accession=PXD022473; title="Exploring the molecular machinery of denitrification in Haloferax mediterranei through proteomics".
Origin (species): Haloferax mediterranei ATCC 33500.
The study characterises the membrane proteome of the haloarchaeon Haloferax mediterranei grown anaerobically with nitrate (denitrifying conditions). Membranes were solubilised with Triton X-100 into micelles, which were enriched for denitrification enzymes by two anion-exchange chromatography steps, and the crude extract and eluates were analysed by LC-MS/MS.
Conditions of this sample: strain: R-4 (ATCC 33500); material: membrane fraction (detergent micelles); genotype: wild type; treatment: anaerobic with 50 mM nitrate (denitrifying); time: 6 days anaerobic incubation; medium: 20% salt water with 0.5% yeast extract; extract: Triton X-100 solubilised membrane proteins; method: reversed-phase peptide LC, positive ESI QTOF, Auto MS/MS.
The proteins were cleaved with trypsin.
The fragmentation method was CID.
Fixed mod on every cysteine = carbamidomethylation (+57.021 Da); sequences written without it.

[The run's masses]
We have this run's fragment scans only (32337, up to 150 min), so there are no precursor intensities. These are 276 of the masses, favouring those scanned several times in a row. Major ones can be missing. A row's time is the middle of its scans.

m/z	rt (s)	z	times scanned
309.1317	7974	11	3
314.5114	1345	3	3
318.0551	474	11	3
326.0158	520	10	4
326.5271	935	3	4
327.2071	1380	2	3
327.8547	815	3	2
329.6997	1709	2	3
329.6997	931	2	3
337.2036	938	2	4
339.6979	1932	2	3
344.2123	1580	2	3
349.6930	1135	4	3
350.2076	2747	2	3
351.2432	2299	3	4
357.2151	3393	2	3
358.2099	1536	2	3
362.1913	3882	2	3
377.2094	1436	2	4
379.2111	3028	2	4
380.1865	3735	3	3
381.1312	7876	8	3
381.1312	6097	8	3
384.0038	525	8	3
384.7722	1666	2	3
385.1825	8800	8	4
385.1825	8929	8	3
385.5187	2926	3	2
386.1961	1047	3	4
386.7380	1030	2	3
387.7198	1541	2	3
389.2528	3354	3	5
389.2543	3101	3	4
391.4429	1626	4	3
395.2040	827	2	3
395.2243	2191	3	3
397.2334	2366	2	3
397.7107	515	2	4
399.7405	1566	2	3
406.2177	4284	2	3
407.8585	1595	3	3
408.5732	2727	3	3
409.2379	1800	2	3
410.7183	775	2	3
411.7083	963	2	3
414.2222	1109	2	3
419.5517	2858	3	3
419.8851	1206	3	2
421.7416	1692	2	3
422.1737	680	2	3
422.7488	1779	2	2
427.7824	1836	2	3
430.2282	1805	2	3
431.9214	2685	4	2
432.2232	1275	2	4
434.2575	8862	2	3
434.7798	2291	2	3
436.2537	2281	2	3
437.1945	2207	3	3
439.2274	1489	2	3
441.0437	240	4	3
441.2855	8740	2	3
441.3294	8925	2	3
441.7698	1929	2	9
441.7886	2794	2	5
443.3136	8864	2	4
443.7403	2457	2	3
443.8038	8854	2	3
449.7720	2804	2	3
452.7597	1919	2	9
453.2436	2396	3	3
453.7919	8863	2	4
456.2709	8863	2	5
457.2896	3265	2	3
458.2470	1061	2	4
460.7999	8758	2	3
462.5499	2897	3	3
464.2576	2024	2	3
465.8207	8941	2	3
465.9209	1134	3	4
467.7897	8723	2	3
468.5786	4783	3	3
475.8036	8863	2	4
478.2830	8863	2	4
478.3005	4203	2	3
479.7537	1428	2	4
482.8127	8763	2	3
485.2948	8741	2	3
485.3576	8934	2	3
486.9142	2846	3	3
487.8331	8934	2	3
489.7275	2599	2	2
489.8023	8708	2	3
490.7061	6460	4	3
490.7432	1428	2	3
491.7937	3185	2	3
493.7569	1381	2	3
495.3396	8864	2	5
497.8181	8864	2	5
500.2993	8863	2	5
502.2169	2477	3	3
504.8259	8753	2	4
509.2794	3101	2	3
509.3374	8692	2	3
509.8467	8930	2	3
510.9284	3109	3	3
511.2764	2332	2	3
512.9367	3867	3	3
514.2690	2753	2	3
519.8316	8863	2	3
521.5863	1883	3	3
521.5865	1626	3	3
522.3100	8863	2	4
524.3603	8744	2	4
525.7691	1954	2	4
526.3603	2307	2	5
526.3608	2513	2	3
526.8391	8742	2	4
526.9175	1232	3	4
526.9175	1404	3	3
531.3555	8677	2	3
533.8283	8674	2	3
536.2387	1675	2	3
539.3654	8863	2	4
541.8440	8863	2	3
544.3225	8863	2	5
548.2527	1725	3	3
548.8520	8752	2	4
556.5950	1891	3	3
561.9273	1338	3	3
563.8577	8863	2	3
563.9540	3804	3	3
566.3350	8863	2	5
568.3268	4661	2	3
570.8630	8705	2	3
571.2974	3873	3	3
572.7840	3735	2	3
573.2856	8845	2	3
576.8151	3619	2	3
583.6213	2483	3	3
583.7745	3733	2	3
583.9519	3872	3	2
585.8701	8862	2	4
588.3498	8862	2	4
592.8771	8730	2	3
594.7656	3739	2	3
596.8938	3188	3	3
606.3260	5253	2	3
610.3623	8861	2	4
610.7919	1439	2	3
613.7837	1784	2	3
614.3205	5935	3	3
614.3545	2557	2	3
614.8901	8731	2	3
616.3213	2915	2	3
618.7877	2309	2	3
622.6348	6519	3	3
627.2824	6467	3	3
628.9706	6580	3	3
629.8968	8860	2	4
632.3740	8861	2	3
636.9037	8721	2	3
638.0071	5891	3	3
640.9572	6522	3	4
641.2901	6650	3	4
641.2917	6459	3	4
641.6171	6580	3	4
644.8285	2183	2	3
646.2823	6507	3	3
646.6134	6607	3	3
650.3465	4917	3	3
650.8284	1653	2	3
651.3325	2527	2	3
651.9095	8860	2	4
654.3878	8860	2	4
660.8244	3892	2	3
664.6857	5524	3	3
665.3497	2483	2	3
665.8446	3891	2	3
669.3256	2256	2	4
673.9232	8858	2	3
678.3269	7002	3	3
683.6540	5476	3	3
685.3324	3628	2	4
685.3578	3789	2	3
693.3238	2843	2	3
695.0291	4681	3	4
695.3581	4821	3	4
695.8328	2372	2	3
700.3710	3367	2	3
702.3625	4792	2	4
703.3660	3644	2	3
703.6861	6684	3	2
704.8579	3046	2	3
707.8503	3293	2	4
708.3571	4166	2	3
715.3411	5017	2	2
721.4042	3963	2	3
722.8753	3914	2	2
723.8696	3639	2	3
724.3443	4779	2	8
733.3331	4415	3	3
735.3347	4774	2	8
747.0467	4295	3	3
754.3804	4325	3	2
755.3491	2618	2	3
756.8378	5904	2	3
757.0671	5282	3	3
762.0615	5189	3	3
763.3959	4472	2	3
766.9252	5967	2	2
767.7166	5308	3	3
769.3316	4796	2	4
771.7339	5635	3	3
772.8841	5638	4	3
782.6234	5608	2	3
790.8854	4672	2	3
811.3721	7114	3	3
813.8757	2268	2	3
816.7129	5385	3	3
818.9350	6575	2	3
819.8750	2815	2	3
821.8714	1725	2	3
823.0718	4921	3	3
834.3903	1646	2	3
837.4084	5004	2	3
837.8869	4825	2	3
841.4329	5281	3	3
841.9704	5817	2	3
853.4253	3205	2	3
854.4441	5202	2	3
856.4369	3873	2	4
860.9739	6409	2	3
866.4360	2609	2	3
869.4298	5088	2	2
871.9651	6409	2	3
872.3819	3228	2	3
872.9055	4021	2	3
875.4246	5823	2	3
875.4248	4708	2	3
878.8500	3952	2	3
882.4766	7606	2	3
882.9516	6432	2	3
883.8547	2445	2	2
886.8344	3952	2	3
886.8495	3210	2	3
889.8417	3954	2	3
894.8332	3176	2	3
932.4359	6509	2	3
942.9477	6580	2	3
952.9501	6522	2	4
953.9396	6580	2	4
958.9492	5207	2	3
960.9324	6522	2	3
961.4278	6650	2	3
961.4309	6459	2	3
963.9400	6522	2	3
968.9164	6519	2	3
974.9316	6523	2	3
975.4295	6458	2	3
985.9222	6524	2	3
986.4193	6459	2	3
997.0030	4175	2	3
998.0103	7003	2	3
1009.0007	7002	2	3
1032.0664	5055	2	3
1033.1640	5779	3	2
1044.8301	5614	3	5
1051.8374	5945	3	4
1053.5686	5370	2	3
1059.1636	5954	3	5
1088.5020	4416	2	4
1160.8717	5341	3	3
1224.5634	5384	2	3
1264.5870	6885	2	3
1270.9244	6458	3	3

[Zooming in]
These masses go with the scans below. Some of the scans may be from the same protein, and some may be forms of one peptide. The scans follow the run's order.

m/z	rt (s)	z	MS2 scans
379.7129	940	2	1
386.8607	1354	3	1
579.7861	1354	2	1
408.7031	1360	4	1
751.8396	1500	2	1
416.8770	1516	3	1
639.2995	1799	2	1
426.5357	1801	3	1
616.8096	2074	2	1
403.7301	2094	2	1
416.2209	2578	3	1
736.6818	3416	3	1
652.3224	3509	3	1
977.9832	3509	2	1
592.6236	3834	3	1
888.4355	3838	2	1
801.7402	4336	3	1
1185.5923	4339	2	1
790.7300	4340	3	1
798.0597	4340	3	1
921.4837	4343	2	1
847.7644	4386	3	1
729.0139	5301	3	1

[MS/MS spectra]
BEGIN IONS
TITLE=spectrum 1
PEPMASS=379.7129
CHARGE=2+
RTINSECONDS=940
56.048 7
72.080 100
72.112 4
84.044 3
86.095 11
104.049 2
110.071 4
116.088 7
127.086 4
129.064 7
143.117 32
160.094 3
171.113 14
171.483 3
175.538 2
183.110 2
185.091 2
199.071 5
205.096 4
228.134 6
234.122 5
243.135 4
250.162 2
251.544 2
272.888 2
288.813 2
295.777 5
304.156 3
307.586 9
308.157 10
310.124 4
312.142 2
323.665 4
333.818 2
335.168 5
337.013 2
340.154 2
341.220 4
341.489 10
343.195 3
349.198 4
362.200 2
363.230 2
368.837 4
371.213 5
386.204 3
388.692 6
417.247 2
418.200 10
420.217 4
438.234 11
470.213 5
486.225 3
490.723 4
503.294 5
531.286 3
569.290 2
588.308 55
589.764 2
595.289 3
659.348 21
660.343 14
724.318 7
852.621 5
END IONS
Peptide: VAGLENR (0.85)
Identified fragments: 72.080 = V immonium, 84.044 = E-H2O immonium, 86.095 = L/I immonium, 129.064 = internal AG, 143.117 = a2, 171.113 = b2, 228.134 = b3, 243.135 = internal LE, 341.220 = b4, 418.200 = y3, 531.286 = y4, 588.308 = y5, 659.348 = y6

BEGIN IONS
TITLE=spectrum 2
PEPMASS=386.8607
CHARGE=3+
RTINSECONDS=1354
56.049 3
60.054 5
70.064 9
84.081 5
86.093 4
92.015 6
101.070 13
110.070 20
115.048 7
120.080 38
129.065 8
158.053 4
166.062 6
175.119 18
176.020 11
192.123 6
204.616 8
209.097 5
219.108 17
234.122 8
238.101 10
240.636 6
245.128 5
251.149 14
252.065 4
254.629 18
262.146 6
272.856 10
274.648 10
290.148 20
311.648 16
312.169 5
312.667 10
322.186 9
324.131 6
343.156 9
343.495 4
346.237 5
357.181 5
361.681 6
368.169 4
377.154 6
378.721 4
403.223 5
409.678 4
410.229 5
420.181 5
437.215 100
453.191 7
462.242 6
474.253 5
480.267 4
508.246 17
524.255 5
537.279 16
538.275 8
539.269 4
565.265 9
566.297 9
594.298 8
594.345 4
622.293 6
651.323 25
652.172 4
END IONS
Peptide: IHASAGGGAFDR (0.99)
Identified fragments: 101.070 = internal AG-CO, 110.070 = H immonium, 120.080 = F immonium, 129.065 = internal AG, 175.119 = y1, 219.108 = y3++, 240.636 = b5++, 251.149 = b2, 254.629 = y4++, 290.148 = y2, 311.648 = y6++, 322.186 = b3, 361.681 = b9++, 420.181 = y3-NH3, 437.215 = y3, 462.242 = b5-H2O, 508.246 = y4, 537.279 = b6, 565.265 = y5, 594.298 = b7, 622.293 = y6, 651.323 = b8

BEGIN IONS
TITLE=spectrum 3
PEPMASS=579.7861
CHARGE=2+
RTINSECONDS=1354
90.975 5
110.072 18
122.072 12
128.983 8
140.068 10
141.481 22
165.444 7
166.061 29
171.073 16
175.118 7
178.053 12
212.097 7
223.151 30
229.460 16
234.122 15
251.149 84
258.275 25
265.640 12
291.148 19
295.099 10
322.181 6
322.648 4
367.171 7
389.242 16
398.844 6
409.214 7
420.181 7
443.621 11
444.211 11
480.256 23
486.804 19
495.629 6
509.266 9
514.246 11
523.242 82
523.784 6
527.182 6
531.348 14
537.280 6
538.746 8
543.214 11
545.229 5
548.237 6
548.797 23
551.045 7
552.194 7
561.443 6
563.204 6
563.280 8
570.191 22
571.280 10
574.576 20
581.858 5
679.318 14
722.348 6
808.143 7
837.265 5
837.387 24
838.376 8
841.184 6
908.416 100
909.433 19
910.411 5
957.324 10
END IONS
The same neutral mass as scan 2, in a different charge state and at about the same time. The peaks in common include scan 2's b2, b6 and y1.
Peptide: IHASAGGGAFDR (0.99)
Identified fragments: 110.072 = H immonium, 175.118 = y1, 223.151 = a2, 251.149 = b2, 367.171 = y8-NH3++, 409.214 = b4, 420.181 = y3-NH3, 480.256 = b5, 514.246 = y11-H2O++, 523.242 = y11++, 537.280 = b6, 548.237 = y5-NH3, 571.280 = precursor-NH3++, 679.318 = y7, 722.348 = b9, 837.387 = y9, 908.416 = y10

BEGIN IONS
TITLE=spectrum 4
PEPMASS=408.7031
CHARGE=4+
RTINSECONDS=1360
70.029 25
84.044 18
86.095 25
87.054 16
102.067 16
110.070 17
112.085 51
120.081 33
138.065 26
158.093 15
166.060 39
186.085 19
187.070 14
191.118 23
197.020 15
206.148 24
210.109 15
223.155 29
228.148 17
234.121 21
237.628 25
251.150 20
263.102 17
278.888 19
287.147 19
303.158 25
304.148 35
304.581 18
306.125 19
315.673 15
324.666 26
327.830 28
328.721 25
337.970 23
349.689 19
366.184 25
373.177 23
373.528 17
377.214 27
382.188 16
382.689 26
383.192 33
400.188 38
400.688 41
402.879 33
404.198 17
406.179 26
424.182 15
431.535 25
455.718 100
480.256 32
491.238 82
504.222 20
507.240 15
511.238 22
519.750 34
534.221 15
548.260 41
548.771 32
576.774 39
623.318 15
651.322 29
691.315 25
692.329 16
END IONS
Compared with scan 2, the neutral mass is about 473.22 Da heavier. The peaks in common include that scan's b2 and b8. Moved by the same mass, divided by the ion's charge: scan 2's y3++ to 455.718 (y7++ here), y4++ to 491.238 (y8++ here), y6++ to 548.260 (y10++ here).
Peptide: IHASAGGGAFDRDTTR (0.99)
Identified fragments: 86.095 = L/I immonium, 110.070 = H immonium, 120.081 = F immonium, 158.093 = y1-NH3, 223.155 = a2, 251.150 = b2, 263.102 = internal FD, 304.148 = y7+++, 315.673 = y5-H2O++, 327.830 = y8+++, 373.177 = y6-H2O++, 377.214 = y3, 382.188 = y6++, 404.198 = precursor-H2O++++, 455.718 = y7++, 480.256 = b5, 491.238 = y8++, 511.238 = y9-NH3++, 519.750 = y9++, 548.260 = y10++, 576.774 = y11++, 651.322 = b8, 691.315 = y14++

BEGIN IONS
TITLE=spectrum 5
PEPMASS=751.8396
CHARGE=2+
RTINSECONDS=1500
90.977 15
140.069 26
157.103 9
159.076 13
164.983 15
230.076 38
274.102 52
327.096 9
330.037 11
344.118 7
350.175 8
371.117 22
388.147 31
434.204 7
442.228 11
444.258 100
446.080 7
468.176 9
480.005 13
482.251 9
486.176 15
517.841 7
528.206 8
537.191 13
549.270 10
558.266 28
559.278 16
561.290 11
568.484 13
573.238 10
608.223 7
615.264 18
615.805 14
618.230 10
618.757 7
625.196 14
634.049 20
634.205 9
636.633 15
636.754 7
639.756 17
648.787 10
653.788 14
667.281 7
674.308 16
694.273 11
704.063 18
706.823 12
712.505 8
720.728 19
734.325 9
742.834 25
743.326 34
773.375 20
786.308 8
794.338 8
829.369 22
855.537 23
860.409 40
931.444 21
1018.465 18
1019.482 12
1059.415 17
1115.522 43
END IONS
Peptide: TGDNPSASVDDPATR (0.99)
Identified fragments: 159.076 = b2, 230.076 = internal DN, 274.102 = b3, 371.117 = b4-NH3, 388.147 = b4, 442.228 = internal PSASV, 444.258 = y4, 468.176 = b5-NH3, 549.270 = y11-H2O++, 558.266 = y11++, 559.278 = y5, 674.308 = y6, 742.834 = precursor-H2O++, 743.326 = precursor-NH3++, 773.375 = y7, 829.369 = b9, 860.409 = y8, 931.444 = y9, 1018.465 = y10, 1059.415 = b11, 1115.522 = y11

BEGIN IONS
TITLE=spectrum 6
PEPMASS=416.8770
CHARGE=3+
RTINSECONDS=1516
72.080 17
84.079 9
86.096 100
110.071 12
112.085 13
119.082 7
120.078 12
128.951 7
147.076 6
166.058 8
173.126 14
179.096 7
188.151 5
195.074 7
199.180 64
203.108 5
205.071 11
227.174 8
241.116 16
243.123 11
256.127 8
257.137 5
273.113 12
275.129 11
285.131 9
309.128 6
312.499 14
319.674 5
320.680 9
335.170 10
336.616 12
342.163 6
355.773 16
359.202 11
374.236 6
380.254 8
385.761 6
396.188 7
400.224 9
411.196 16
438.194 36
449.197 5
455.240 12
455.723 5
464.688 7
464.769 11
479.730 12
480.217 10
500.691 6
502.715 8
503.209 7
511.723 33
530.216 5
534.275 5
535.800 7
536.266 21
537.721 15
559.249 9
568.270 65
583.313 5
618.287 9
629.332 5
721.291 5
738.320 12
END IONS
Peptide: ILFHGNSGTM[+15.9949]R (0.99)
Identified fragments: 86.096 = L/I immonium, 110.071 = H immonium, 112.085 = R-NH3 immonium, 199.180 = a2, 227.174 = b2, 275.129 = y5-H2O++, 309.128 = internal HGN, 359.202 = y3-CH4SO, 411.196 = precursor-NH3+++, 438.194 = y8++, 455.240 = b9-H2O++, 455.723 = b9-NH3++, 479.730 = y9-CH4SO++, 480.217 = y4, 502.715 = y9-H2O++, 503.209 = y9-NH3++, 511.723 = y9++, 536.266 = y10-CH4SO++, 568.270 = y10++, 721.291 = y7-NH3, 738.320 = y7

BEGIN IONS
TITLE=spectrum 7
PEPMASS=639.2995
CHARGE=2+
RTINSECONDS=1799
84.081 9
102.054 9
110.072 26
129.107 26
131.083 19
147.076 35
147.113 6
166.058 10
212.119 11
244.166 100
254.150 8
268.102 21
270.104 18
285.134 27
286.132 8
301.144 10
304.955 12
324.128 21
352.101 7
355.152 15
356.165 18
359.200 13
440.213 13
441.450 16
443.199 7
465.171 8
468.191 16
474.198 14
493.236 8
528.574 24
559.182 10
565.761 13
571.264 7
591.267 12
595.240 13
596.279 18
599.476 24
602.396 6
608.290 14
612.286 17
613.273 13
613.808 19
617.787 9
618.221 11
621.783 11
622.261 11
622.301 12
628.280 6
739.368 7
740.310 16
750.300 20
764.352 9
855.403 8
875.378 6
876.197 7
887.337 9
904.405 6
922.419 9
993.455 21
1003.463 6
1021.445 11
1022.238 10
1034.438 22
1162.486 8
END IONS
Peptide: FHASAGGGSFDPK (0.99)
Identified fragments: 84.081 = K-NH3 immonium, 110.072 = H immonium, 147.113 = y1, 244.166 = y2, 285.134 = b2, 286.132 = b6++, 356.165 = b3, 359.200 = y3, 443.199 = b4, 565.761 = y12++, 571.264 = b6, 628.280 = b7, 764.352 = y8, 904.405 = y10-H2O, 922.419 = y10, 993.455 = y11, 1034.438 = b11

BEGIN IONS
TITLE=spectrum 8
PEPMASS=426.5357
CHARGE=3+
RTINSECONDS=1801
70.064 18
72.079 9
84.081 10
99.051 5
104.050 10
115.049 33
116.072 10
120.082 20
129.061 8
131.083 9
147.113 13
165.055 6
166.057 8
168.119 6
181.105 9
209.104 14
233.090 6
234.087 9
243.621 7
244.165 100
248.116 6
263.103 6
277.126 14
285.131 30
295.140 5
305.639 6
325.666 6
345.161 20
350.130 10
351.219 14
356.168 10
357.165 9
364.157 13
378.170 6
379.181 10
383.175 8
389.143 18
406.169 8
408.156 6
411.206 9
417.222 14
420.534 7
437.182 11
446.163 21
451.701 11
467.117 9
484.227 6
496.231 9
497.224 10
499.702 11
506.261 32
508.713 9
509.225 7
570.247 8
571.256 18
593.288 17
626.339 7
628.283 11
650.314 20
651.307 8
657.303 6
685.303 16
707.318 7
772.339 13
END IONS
The same neutral mass as scan 7, in a different charge state and at about the same time. The peaks in common include scan 7's b2, b3, b6, b7, y1 and y2.
Peptide: FHASAGGGSFDPK (0.99)
Identified fragments: 70.064 = P immonium, 84.081 = K-NH3 immonium, 115.049 = internal GG, 120.082 = F immonium, 147.113 = y1, 209.104 = internal HA, 244.165 = y2, 263.103 = internal FD, 277.126 = b6-H2O++, 285.131 = b2, 305.639 = b7-H2O++, 325.666 = y6++, 345.161 = y7-H2O++, 356.168 = b3, 420.534 = precursor-H2O+++, 496.231 = b5-H2O, 506.261 = y4, 508.713 = b11-H2O++, 571.256 = b6, 593.288 = y5, 628.283 = b7, 650.314 = y6, 685.303 = b8, 772.339 = b9

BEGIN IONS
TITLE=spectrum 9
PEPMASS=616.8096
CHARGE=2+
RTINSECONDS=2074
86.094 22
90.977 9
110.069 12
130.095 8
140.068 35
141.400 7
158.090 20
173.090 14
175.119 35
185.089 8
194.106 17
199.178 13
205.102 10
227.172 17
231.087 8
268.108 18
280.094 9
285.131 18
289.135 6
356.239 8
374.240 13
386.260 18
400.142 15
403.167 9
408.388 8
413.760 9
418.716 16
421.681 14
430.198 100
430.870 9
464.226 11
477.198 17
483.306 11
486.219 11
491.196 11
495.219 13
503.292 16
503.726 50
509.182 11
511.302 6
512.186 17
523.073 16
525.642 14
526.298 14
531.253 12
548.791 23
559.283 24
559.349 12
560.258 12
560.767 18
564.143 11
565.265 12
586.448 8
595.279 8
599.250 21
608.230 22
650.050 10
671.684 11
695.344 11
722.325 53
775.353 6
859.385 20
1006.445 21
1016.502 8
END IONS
Against scan 6, the neutral mass is about 16.00 Da lighter. Recurring here: that scan's b2. Moved by the same mass, divided by the ion's charge: scan 6's y7 to 722.325, y8++ to 430.198, y9++ to 503.726.
Peptide: ILFHGNSGTMR (0.90)
Identified fragments: 86.094 = L/I immonium, 110.069 = H immonium, 158.090 = y1-NH3, 175.119 = y1, 199.178 = a2, 227.172 = b2, 289.135 = y2-NH3, 356.239 = b3-H2O, 374.240 = b3, 421.681 = y8-NH3++, 430.198 = y8++, 464.226 = y4, 483.306 = a4, 495.219 = y9-NH3++, 503.726 = y9++, 511.302 = b4, 722.325 = y7, 859.385 = y8, 1006.445 = y9

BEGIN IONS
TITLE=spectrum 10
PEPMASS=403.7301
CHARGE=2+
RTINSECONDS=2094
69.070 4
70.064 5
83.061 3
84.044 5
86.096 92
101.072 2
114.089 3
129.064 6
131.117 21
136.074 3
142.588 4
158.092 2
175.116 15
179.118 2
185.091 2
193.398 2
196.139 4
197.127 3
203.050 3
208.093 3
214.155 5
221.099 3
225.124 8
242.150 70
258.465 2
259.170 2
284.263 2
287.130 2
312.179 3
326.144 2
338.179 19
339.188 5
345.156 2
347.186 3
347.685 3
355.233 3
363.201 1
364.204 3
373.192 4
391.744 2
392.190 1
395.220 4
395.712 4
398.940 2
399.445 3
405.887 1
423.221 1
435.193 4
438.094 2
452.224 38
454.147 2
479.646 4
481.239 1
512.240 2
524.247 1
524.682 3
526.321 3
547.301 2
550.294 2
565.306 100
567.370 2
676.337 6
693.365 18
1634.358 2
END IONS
Peptide: IQIGGYR (0.99)
Identified fragments: 84.044 = Q-NH3 immonium, 86.096 = L/I immonium, 101.072 = Q immonium, 136.074 = Y immonium, 158.092 = y1-NH3, 175.116 = y1, 214.155 = a2, 225.124 = b2-NH3, 242.150 = b2, 338.179 = y2, 347.186 = y6++, 355.233 = b3, 435.193 = y4-NH3, 452.224 = y4, 565.306 = y5, 676.337 = y6-NH3, 693.365 = y6

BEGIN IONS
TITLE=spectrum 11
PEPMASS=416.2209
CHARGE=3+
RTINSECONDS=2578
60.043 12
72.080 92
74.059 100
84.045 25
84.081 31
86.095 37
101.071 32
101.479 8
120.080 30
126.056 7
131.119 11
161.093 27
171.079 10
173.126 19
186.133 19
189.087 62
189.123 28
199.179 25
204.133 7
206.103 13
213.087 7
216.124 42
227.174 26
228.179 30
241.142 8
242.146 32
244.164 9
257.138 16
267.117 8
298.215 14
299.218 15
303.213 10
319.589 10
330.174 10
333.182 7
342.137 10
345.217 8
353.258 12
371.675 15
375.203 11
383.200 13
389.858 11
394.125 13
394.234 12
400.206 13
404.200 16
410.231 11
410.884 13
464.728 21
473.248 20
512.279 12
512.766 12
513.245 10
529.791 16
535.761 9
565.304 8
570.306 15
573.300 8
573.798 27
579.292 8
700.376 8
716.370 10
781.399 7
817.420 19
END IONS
Peptide: TSLQTFVHEGK (0.99)
Identified fragments: 72.080 = V immonium, 74.059 = y1++, 84.045 = E-H2O immonium, 84.081 = K-NH3 immonium, 86.095 = L/I immonium, 101.071 = Q immonium, 120.080 = F immonium, 161.093 = a2, 171.079 = b2-H2O, 189.087 = b2, 204.133 = y2, 333.182 = y3, 400.206 = y7-H2O++, 464.728 = y8-NH3++, 473.248 = y8++, 513.245 = internal FVHE, 529.791 = y9++, 573.300 = y10++, 716.370 = y6, 817.420 = y7

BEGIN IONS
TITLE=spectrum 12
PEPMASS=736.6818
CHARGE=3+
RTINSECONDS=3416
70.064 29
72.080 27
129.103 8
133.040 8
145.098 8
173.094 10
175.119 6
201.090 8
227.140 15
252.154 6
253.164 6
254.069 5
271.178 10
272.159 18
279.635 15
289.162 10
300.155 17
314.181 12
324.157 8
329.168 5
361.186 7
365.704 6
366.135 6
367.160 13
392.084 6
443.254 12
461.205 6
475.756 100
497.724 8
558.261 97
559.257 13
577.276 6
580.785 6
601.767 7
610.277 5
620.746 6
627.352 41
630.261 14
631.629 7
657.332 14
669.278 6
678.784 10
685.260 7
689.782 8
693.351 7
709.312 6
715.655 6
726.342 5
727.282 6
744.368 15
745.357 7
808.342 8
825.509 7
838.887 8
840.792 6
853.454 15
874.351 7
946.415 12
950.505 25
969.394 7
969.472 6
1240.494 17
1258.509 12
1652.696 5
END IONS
Peptide: EGPTFGHLGCSDPPEPNQLR (0.90)
Identified fragments: 70.064 = P immonium, 175.119 = y1, 271.178 = y2-NH3, 314.181 = y5++, 324.157 = internal PPE, 367.160 = b4-H2O, 475.756 = y8++, 620.746 = b12-H2O++, 627.352 = y5, 669.278 = b13-H2O++, 838.887 = y15++, 853.454 = y7, 950.505 = y8, 1240.494 = b12-H2O, 1258.509 = b12

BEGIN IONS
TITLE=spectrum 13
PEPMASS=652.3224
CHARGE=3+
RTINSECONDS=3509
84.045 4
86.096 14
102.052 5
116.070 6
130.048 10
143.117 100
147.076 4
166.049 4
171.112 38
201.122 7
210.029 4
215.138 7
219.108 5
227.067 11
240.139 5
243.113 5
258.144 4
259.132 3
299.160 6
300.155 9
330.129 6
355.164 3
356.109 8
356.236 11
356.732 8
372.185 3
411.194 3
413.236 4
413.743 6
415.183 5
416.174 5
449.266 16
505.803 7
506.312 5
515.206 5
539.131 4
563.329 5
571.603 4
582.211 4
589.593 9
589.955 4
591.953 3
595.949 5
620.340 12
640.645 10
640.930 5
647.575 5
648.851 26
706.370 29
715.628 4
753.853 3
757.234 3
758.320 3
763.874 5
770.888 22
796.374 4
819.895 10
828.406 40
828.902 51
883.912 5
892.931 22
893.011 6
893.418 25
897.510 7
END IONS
Peptide: GLEDEDGNDIADVAIRPR (0.99)
Identified fragments: 84.045 = E-H2O immonium, 86.096 = L/I immonium, 143.117 = a2, 171.112 = b2, 300.155 = b3, 356.236 = y6++, 413.743 = y7++, 415.183 = b4, 449.266 = y8++, 505.803 = y9++, 563.329 = y10++, 620.340 = y11++, 648.851 = y12++, 706.370 = y13++, 770.888 = y14++, 819.895 = y15-NH3++, 828.406 = y15++, 828.902 = y15++ iso1, 883.912 = y16-H2O++, 892.931 = y16++, 897.510 = y8

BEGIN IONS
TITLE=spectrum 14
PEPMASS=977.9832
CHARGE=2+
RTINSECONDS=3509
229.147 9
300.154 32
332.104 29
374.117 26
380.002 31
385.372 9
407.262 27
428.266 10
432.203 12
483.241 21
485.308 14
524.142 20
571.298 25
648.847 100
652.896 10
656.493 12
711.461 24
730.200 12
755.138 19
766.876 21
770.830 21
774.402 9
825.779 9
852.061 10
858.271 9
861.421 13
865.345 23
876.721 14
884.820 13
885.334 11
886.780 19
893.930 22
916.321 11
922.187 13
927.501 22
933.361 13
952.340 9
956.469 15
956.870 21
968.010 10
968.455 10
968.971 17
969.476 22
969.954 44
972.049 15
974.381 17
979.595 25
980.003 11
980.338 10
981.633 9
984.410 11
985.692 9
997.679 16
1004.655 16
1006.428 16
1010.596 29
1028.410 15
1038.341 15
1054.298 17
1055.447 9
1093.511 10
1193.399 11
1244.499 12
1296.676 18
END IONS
Peptide: GLEDEDGNDIADVAIRPR (0.90)
Identified fragments: 300.154 = b3, 374.117 = internal EDE, 428.266 = y3, 648.847 = y12++, 711.461 = y6, 968.971 = precursor-H2O++, 969.476 = precursor-NH3++, 1010.596 = y9, 1244.499 = b12, 1296.676 = y12

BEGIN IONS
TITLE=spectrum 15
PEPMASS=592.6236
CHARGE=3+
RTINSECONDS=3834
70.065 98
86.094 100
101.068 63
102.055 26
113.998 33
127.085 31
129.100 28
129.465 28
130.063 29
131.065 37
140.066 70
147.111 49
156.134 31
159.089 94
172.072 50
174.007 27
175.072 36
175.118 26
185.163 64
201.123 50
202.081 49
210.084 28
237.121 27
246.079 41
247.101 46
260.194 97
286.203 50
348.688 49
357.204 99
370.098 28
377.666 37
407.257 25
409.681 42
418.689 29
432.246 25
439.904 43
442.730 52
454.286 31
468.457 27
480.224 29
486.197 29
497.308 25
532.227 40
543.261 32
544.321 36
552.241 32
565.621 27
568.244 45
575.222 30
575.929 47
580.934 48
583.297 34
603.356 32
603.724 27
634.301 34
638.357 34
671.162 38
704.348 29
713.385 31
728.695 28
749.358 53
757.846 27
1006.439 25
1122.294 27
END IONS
Peptide: WAALTLGGGGGSNSDGDIK (0.90)
Identified fragments: 86.094 = L/I immonium, 129.100 = y1-H2O, 147.111 = y1, 159.089 = W immonium, 202.081 = internal GGS, 260.194 = y2, 357.204 = y3-H2O, 409.681 = y8-NH3++, 432.246 = y4, 532.227 = y12++, 552.241 = y13-NH3++, 634.301 = y6, 638.357 = b6-H2O, 713.385 = b7, 1006.439 = y11

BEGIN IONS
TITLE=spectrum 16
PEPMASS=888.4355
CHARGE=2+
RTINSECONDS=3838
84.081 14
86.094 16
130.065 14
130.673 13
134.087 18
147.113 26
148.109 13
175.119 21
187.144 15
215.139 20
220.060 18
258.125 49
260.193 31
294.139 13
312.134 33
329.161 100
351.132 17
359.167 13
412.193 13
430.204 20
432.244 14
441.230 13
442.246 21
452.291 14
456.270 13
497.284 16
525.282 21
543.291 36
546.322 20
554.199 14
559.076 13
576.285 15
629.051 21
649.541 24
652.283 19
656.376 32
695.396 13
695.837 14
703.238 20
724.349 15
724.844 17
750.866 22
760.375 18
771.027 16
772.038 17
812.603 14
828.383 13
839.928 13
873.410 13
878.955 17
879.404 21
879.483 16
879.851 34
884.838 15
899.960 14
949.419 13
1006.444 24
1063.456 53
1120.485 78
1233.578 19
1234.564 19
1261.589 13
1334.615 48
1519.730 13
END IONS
Same neutral mass as scan 15, in a different charge state and at about the same time. Shared peaks include scan 15's y1, y2, y4 and y11.
Peptide: WAALTLGGGGGSNSDGDIK (0.99)
Identified fragments: 84.081 = K-NH3 immonium, 86.094 = L/I immonium, 147.113 = y1, 187.144 = internal LT-CO, 215.139 = internal LT, 258.125 = b2, 260.193 = y2, 329.161 = b3, 432.244 = y4, 442.246 = b4, 525.282 = b5-H2O, 543.291 = b5, 656.376 = b6, 695.396 = b7-H2O, 724.349 = y16++, 750.866 = y17-H2O++, 949.419 = y10, 1006.444 = y11, 1063.456 = y12, 1120.485 = y13, 1233.578 = y14, 1334.615 = y15

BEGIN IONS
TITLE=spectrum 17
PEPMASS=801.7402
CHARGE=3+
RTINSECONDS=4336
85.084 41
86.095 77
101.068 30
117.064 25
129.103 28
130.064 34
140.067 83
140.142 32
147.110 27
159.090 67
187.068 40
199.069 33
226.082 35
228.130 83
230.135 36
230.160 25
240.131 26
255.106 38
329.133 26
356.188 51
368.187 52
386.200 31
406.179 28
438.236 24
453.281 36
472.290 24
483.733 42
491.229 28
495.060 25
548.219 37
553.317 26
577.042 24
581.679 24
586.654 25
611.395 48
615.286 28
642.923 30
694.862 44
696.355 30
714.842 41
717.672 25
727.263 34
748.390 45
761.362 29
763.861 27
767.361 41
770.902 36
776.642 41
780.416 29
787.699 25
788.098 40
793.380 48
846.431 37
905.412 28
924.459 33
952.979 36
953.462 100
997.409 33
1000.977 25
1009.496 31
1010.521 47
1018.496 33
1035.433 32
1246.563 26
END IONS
Peptide: GSLQLGGTGVDGTLELDDVASDKR (0.60)
Identified fragments: 86.095 = L/I immonium, 101.068 = Q immonium, 117.064 = a2, 240.131 = b3-H2O, 368.187 = b4-H2O, 386.200 = b4, 696.355 = b8-H2O, 767.361 = y14++, 905.412 = y8, 924.459 = y18++, 952.979 = y19++, 1000.977 = y20-NH3++, 1009.496 = y20++, 1018.496 = y9

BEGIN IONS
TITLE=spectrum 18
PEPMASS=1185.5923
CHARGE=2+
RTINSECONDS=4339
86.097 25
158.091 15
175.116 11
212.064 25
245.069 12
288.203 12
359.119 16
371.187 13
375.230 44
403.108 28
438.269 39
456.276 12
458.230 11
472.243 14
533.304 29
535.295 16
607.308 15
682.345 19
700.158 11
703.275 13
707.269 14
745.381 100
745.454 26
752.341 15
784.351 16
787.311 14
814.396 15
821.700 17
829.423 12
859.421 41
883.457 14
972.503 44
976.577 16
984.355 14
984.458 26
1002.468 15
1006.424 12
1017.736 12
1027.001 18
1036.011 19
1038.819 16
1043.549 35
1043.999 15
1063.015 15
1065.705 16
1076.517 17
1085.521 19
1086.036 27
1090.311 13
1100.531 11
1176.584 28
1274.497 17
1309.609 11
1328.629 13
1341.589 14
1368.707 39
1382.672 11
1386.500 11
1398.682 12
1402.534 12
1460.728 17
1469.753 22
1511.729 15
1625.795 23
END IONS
Peptide: TVVGVDENSTPDIALNPDSASLR (0.99)
Identified fragments: 86.097 = L/I immonium, 158.091 = y1-NH3, 175.116 = y1, 288.203 = y2, 359.119 = internal DEN, 375.230 = y3, 438.269 = b5-H2O, 456.276 = b5, 533.304 = y5, 682.345 = b7-H2O, 745.381 = y7, 814.396 = b8, 859.421 = y8, 972.503 = y9, 984.458 = b10-H2O, 1002.468 = b10, 1027.001 = y20-H2O++, 1036.011 = y20++, 1043.549 = y10, 1076.517 = y21-H2O++, 1085.521 = y21++, 1176.584 = precursor-H2O++, 1309.609 = b13-H2O, 1368.707 = y13, 1398.682 = b14, 1469.753 = y14, 1511.729 = b15, 1625.795 = b16

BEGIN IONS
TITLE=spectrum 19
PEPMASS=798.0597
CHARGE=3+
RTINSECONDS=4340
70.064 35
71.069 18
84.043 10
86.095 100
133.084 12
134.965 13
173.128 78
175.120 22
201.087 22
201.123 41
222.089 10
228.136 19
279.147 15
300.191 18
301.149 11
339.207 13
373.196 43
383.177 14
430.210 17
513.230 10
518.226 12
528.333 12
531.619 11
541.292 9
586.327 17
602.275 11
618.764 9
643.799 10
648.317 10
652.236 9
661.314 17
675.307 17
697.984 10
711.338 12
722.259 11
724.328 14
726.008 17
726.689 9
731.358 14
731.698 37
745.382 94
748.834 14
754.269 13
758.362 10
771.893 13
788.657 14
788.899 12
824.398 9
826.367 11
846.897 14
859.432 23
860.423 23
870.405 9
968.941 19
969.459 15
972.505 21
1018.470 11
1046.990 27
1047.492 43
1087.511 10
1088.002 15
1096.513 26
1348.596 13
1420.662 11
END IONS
Peptide: TVVGVDENSTPDIALNPDSASLR with a sodium ion in place of a proton (+21.982 Da) (unlocalised) (0.40)
Identified fragments: 70.064 = P immonium, 84.043 = E-H2O immonium, 86.095 = L/I immonium, 173.128 = a2, 175.120 = y1, 201.123 = b2, 300.191 = b3, 339.207 = b4-H2O, 373.196 = y7++, 430.210 = y8++, 745.382 = y7, 846.897 = y16++, 859.432 = y8, 968.941 = y18++, 972.505 = y9, 1018.470 = y19++, 1046.990 = y20++, 1047.492 = y20++ iso1, 1087.511 = y21-H2O++, 1088.002 = y21-NH3++, 1096.513 = y21++, 1420.662 = b14

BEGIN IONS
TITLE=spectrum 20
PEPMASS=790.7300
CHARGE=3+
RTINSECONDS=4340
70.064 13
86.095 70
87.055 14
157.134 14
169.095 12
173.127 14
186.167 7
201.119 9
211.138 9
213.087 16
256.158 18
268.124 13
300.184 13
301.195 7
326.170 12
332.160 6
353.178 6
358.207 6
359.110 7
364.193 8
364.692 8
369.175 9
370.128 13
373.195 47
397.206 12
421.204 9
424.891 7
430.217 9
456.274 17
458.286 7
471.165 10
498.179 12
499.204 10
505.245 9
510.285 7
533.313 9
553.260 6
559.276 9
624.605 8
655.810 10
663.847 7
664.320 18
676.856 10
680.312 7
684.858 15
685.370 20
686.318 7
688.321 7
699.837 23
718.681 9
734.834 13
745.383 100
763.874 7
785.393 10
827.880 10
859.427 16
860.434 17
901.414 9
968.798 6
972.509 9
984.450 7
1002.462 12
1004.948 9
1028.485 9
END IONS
Same neutral mass as scan 18, at another charge and at about the same time. The peaks in common include that scan's b5, b10, y5, y7, y8 and y9.
Peptide: TVVGVDENSTPDIALNPDSASLR (0.90)
Identified fragments: 70.064 = P immonium, 86.095 = L/I immonium, 87.055 = N immonium, 173.127 = a2, 201.119 = b2, 213.087 = internal PD, 326.170 = internal PDI, 358.207 = y3-NH3, 364.193 = y7-H2O++, 373.195 = y7++, 397.206 = internal PDIA, 421.204 = y8-H2O++, 430.217 = y8++, 456.274 = b5, 533.313 = y5, 684.858 = y13++, 745.383 = y7, 859.427 = y8, 860.434 = y8 iso1, 901.414 = b9, 972.509 = y9, 984.450 = b10-H2O, 1002.462 = b10

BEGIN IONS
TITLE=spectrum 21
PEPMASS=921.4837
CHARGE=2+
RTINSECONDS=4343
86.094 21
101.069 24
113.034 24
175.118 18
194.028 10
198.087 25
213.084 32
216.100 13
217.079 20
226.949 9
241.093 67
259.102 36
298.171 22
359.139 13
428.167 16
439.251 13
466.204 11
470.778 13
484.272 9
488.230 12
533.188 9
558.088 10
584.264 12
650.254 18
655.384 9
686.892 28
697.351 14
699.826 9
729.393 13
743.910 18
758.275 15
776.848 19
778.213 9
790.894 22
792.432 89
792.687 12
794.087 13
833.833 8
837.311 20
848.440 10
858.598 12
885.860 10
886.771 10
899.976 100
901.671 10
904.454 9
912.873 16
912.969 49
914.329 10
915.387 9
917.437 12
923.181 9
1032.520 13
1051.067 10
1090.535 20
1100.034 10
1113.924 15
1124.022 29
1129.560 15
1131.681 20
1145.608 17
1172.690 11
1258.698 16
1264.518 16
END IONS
Peptide: [+43.0058]-SQPDILLDDDKVSVVR (0.35)
Identified fragments: 86.094 = L/I immonium, 101.069 = Q immonium, 175.118 = y1, 241.093 = b2-H2O, 259.102 = b2, 439.251 = internal PDIL, 584.264 = b5, 697.351 = b6, 743.910 = y13++, 792.432 = y14++, 912.969 = precursor-NH3++, 1032.520 = y9, 1145.608 = y10, 1258.698 = y11

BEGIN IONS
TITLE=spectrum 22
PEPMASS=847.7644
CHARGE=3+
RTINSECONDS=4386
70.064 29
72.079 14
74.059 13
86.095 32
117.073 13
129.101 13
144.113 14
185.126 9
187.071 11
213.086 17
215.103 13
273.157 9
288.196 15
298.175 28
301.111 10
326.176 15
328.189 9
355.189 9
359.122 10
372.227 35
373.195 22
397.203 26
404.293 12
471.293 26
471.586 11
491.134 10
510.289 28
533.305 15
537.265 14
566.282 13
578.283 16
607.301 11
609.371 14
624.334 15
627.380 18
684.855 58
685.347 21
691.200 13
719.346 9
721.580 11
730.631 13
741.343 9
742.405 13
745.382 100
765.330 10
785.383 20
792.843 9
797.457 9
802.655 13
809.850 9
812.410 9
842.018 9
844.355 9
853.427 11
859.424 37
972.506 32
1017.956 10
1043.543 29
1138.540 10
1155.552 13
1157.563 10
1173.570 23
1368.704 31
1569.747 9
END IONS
Peptide: K[+43.0058]TVVGVDENSTPDIALNPDSASLR (0.15); else [+43.0058]-KTVVGVDENSTPDIALNPDSASLR (0.10)
Identified fragments for the first candidate: 70.064 = P immonium, 72.079 = V immonium, 74.059 = T immonium, 86.095 = L/I immonium, 144.113 = a1, 213.086 = internal PD, 215.103 = internal VD, 273.157 = b2, 372.227 = b3, 373.195 = y7++, 397.203 = internal PDIA, 471.293 = b4, 510.289 = internal PDIAL, 533.305 = y5, 578.283 = b11-H2O++, 609.371 = b6-H2O, 624.334 = internal PDIALN, 627.380 = b6, 684.855 = y13++, 742.405 = b7, 745.382 = y7, 785.383 = b15++, 853.427 = b8-H2O, 859.424 = y8, 972.506 = y9, 1043.543 = y10, 1155.552 = b11-H2O, 1173.570 = b11, 1368.704 = y13

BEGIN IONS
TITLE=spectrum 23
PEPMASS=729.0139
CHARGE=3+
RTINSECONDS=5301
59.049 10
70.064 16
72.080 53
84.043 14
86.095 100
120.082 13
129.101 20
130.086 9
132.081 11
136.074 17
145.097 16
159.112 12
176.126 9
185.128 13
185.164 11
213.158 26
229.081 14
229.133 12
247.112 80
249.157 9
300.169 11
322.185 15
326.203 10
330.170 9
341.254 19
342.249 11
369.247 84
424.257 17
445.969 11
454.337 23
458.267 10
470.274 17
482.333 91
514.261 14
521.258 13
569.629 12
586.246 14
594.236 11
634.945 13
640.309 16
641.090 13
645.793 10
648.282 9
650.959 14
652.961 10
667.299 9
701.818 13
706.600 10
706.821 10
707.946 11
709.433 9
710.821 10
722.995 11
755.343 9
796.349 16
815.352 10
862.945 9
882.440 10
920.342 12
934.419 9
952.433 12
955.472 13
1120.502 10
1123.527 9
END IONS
Peptide: SGVEIEGDYLGLGVETDEFR (0.90)
Identified fragments: 72.080 = V immonium, 84.043 = E-H2O immonium, 86.095 = L/I immonium, 120.082 = F immonium, 136.074 = Y immonium, 322.185 = y2, 667.299 = y5, 796.349 = y6, 934.419 = y8-H2O, 952.433 = y8, 1120.502 = b11

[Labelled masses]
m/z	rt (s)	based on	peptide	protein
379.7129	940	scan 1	VAGLENR	Uncharacterized protein (I3R575)
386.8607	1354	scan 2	IHASAGGGAFDR	Uncharacterized protein (I3R575)
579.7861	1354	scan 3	IHASAGGGAFDR	Uncharacterized protein (I3R575)
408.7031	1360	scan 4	IHASAGGGAFDRDTTR	Uncharacterized protein (I3R575)
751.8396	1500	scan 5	TGDNPSASVDDPATR	Uncharacterized protein (I3R575)
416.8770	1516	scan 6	ILFHGNSGTM[+15.9949]R	Uncharacterized protein (I3R575)
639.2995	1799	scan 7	FHASAGGGSFDPK	Uncharacterized protein (I3R575)
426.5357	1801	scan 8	FHASAGGGSFDPK	Uncharacterized protein (I3R575)
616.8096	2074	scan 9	ILFHGNSGTMR	Uncharacterized protein (I3R575)
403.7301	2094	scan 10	IQIGGYR	Uncharacterized protein (I3R575)
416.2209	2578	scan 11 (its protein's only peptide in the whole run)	TSLQTFVHEGK	DUF7847 domain-containing protein (I3RBI7) (rests on one peptide)
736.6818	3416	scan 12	EGPTFGHLGCSDPPEPNQLR	Uncharacterized protein (I3R575)
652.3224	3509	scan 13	GLEDEDGNDIADVAIRPR	Uncharacterized protein (I3R575)
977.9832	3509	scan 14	GLEDEDGNDIADVAIRPR	Uncharacterized protein (I3R575)
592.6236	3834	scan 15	WAALTLGGGGGSNSDGDIK	Uncharacterized protein (I3R575)
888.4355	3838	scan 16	WAALTLGGGGGSNSDGDIK	Uncharacterized protein (I3R575)
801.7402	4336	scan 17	GSLQLGGTGVDGTLELDDVASDKR (uncertain)	Uncharacterized protein (I3R575), if the peptide is right
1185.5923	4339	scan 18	TVVGVDENSTPDIALNPDSASLR	Uncharacterized protein (I3R575)
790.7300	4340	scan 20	TVVGVDENSTPDIALNPDSASLR	Uncharacterized protein (I3R575)
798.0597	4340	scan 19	TVVGVDENSTPDIALNPDSASLR + a sodium ion in place of a proton (+21.982 Da) (site open) (only a guess)	Uncharacterized protein (I3R575), if the peptide is right
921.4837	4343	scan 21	[+43.0058]-SQPDILLDDDKVSVVR (only a guess)	Uncharacterized protein (I3R575), if the peptide is right
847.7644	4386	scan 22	K[+43.0058]TVVGVDENSTPDIALNPDSASLR (only a guess)	Uncharacterized protein (I3R575), if the peptide is right
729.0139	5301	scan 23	SGVEIEGDYLGLGVETDEFR	Uncharacterized protein (I3R575)

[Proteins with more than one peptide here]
- Scans 1, 2, 3, 4, 5, 6, 7, 8, 9, 10, 12, 13, 14, 15, 16, 18, 20 and 23: 12 peptides of Uncharacterized protein (HFX_1679, I3R575). These scans cover residues 19-41, 65-80, 138-150, 154-164, 169-205, 245-264, 296-317, 380-399 and 495-501 of its 504 residues. Scans 17, 19, 21 and 22 may belong here too.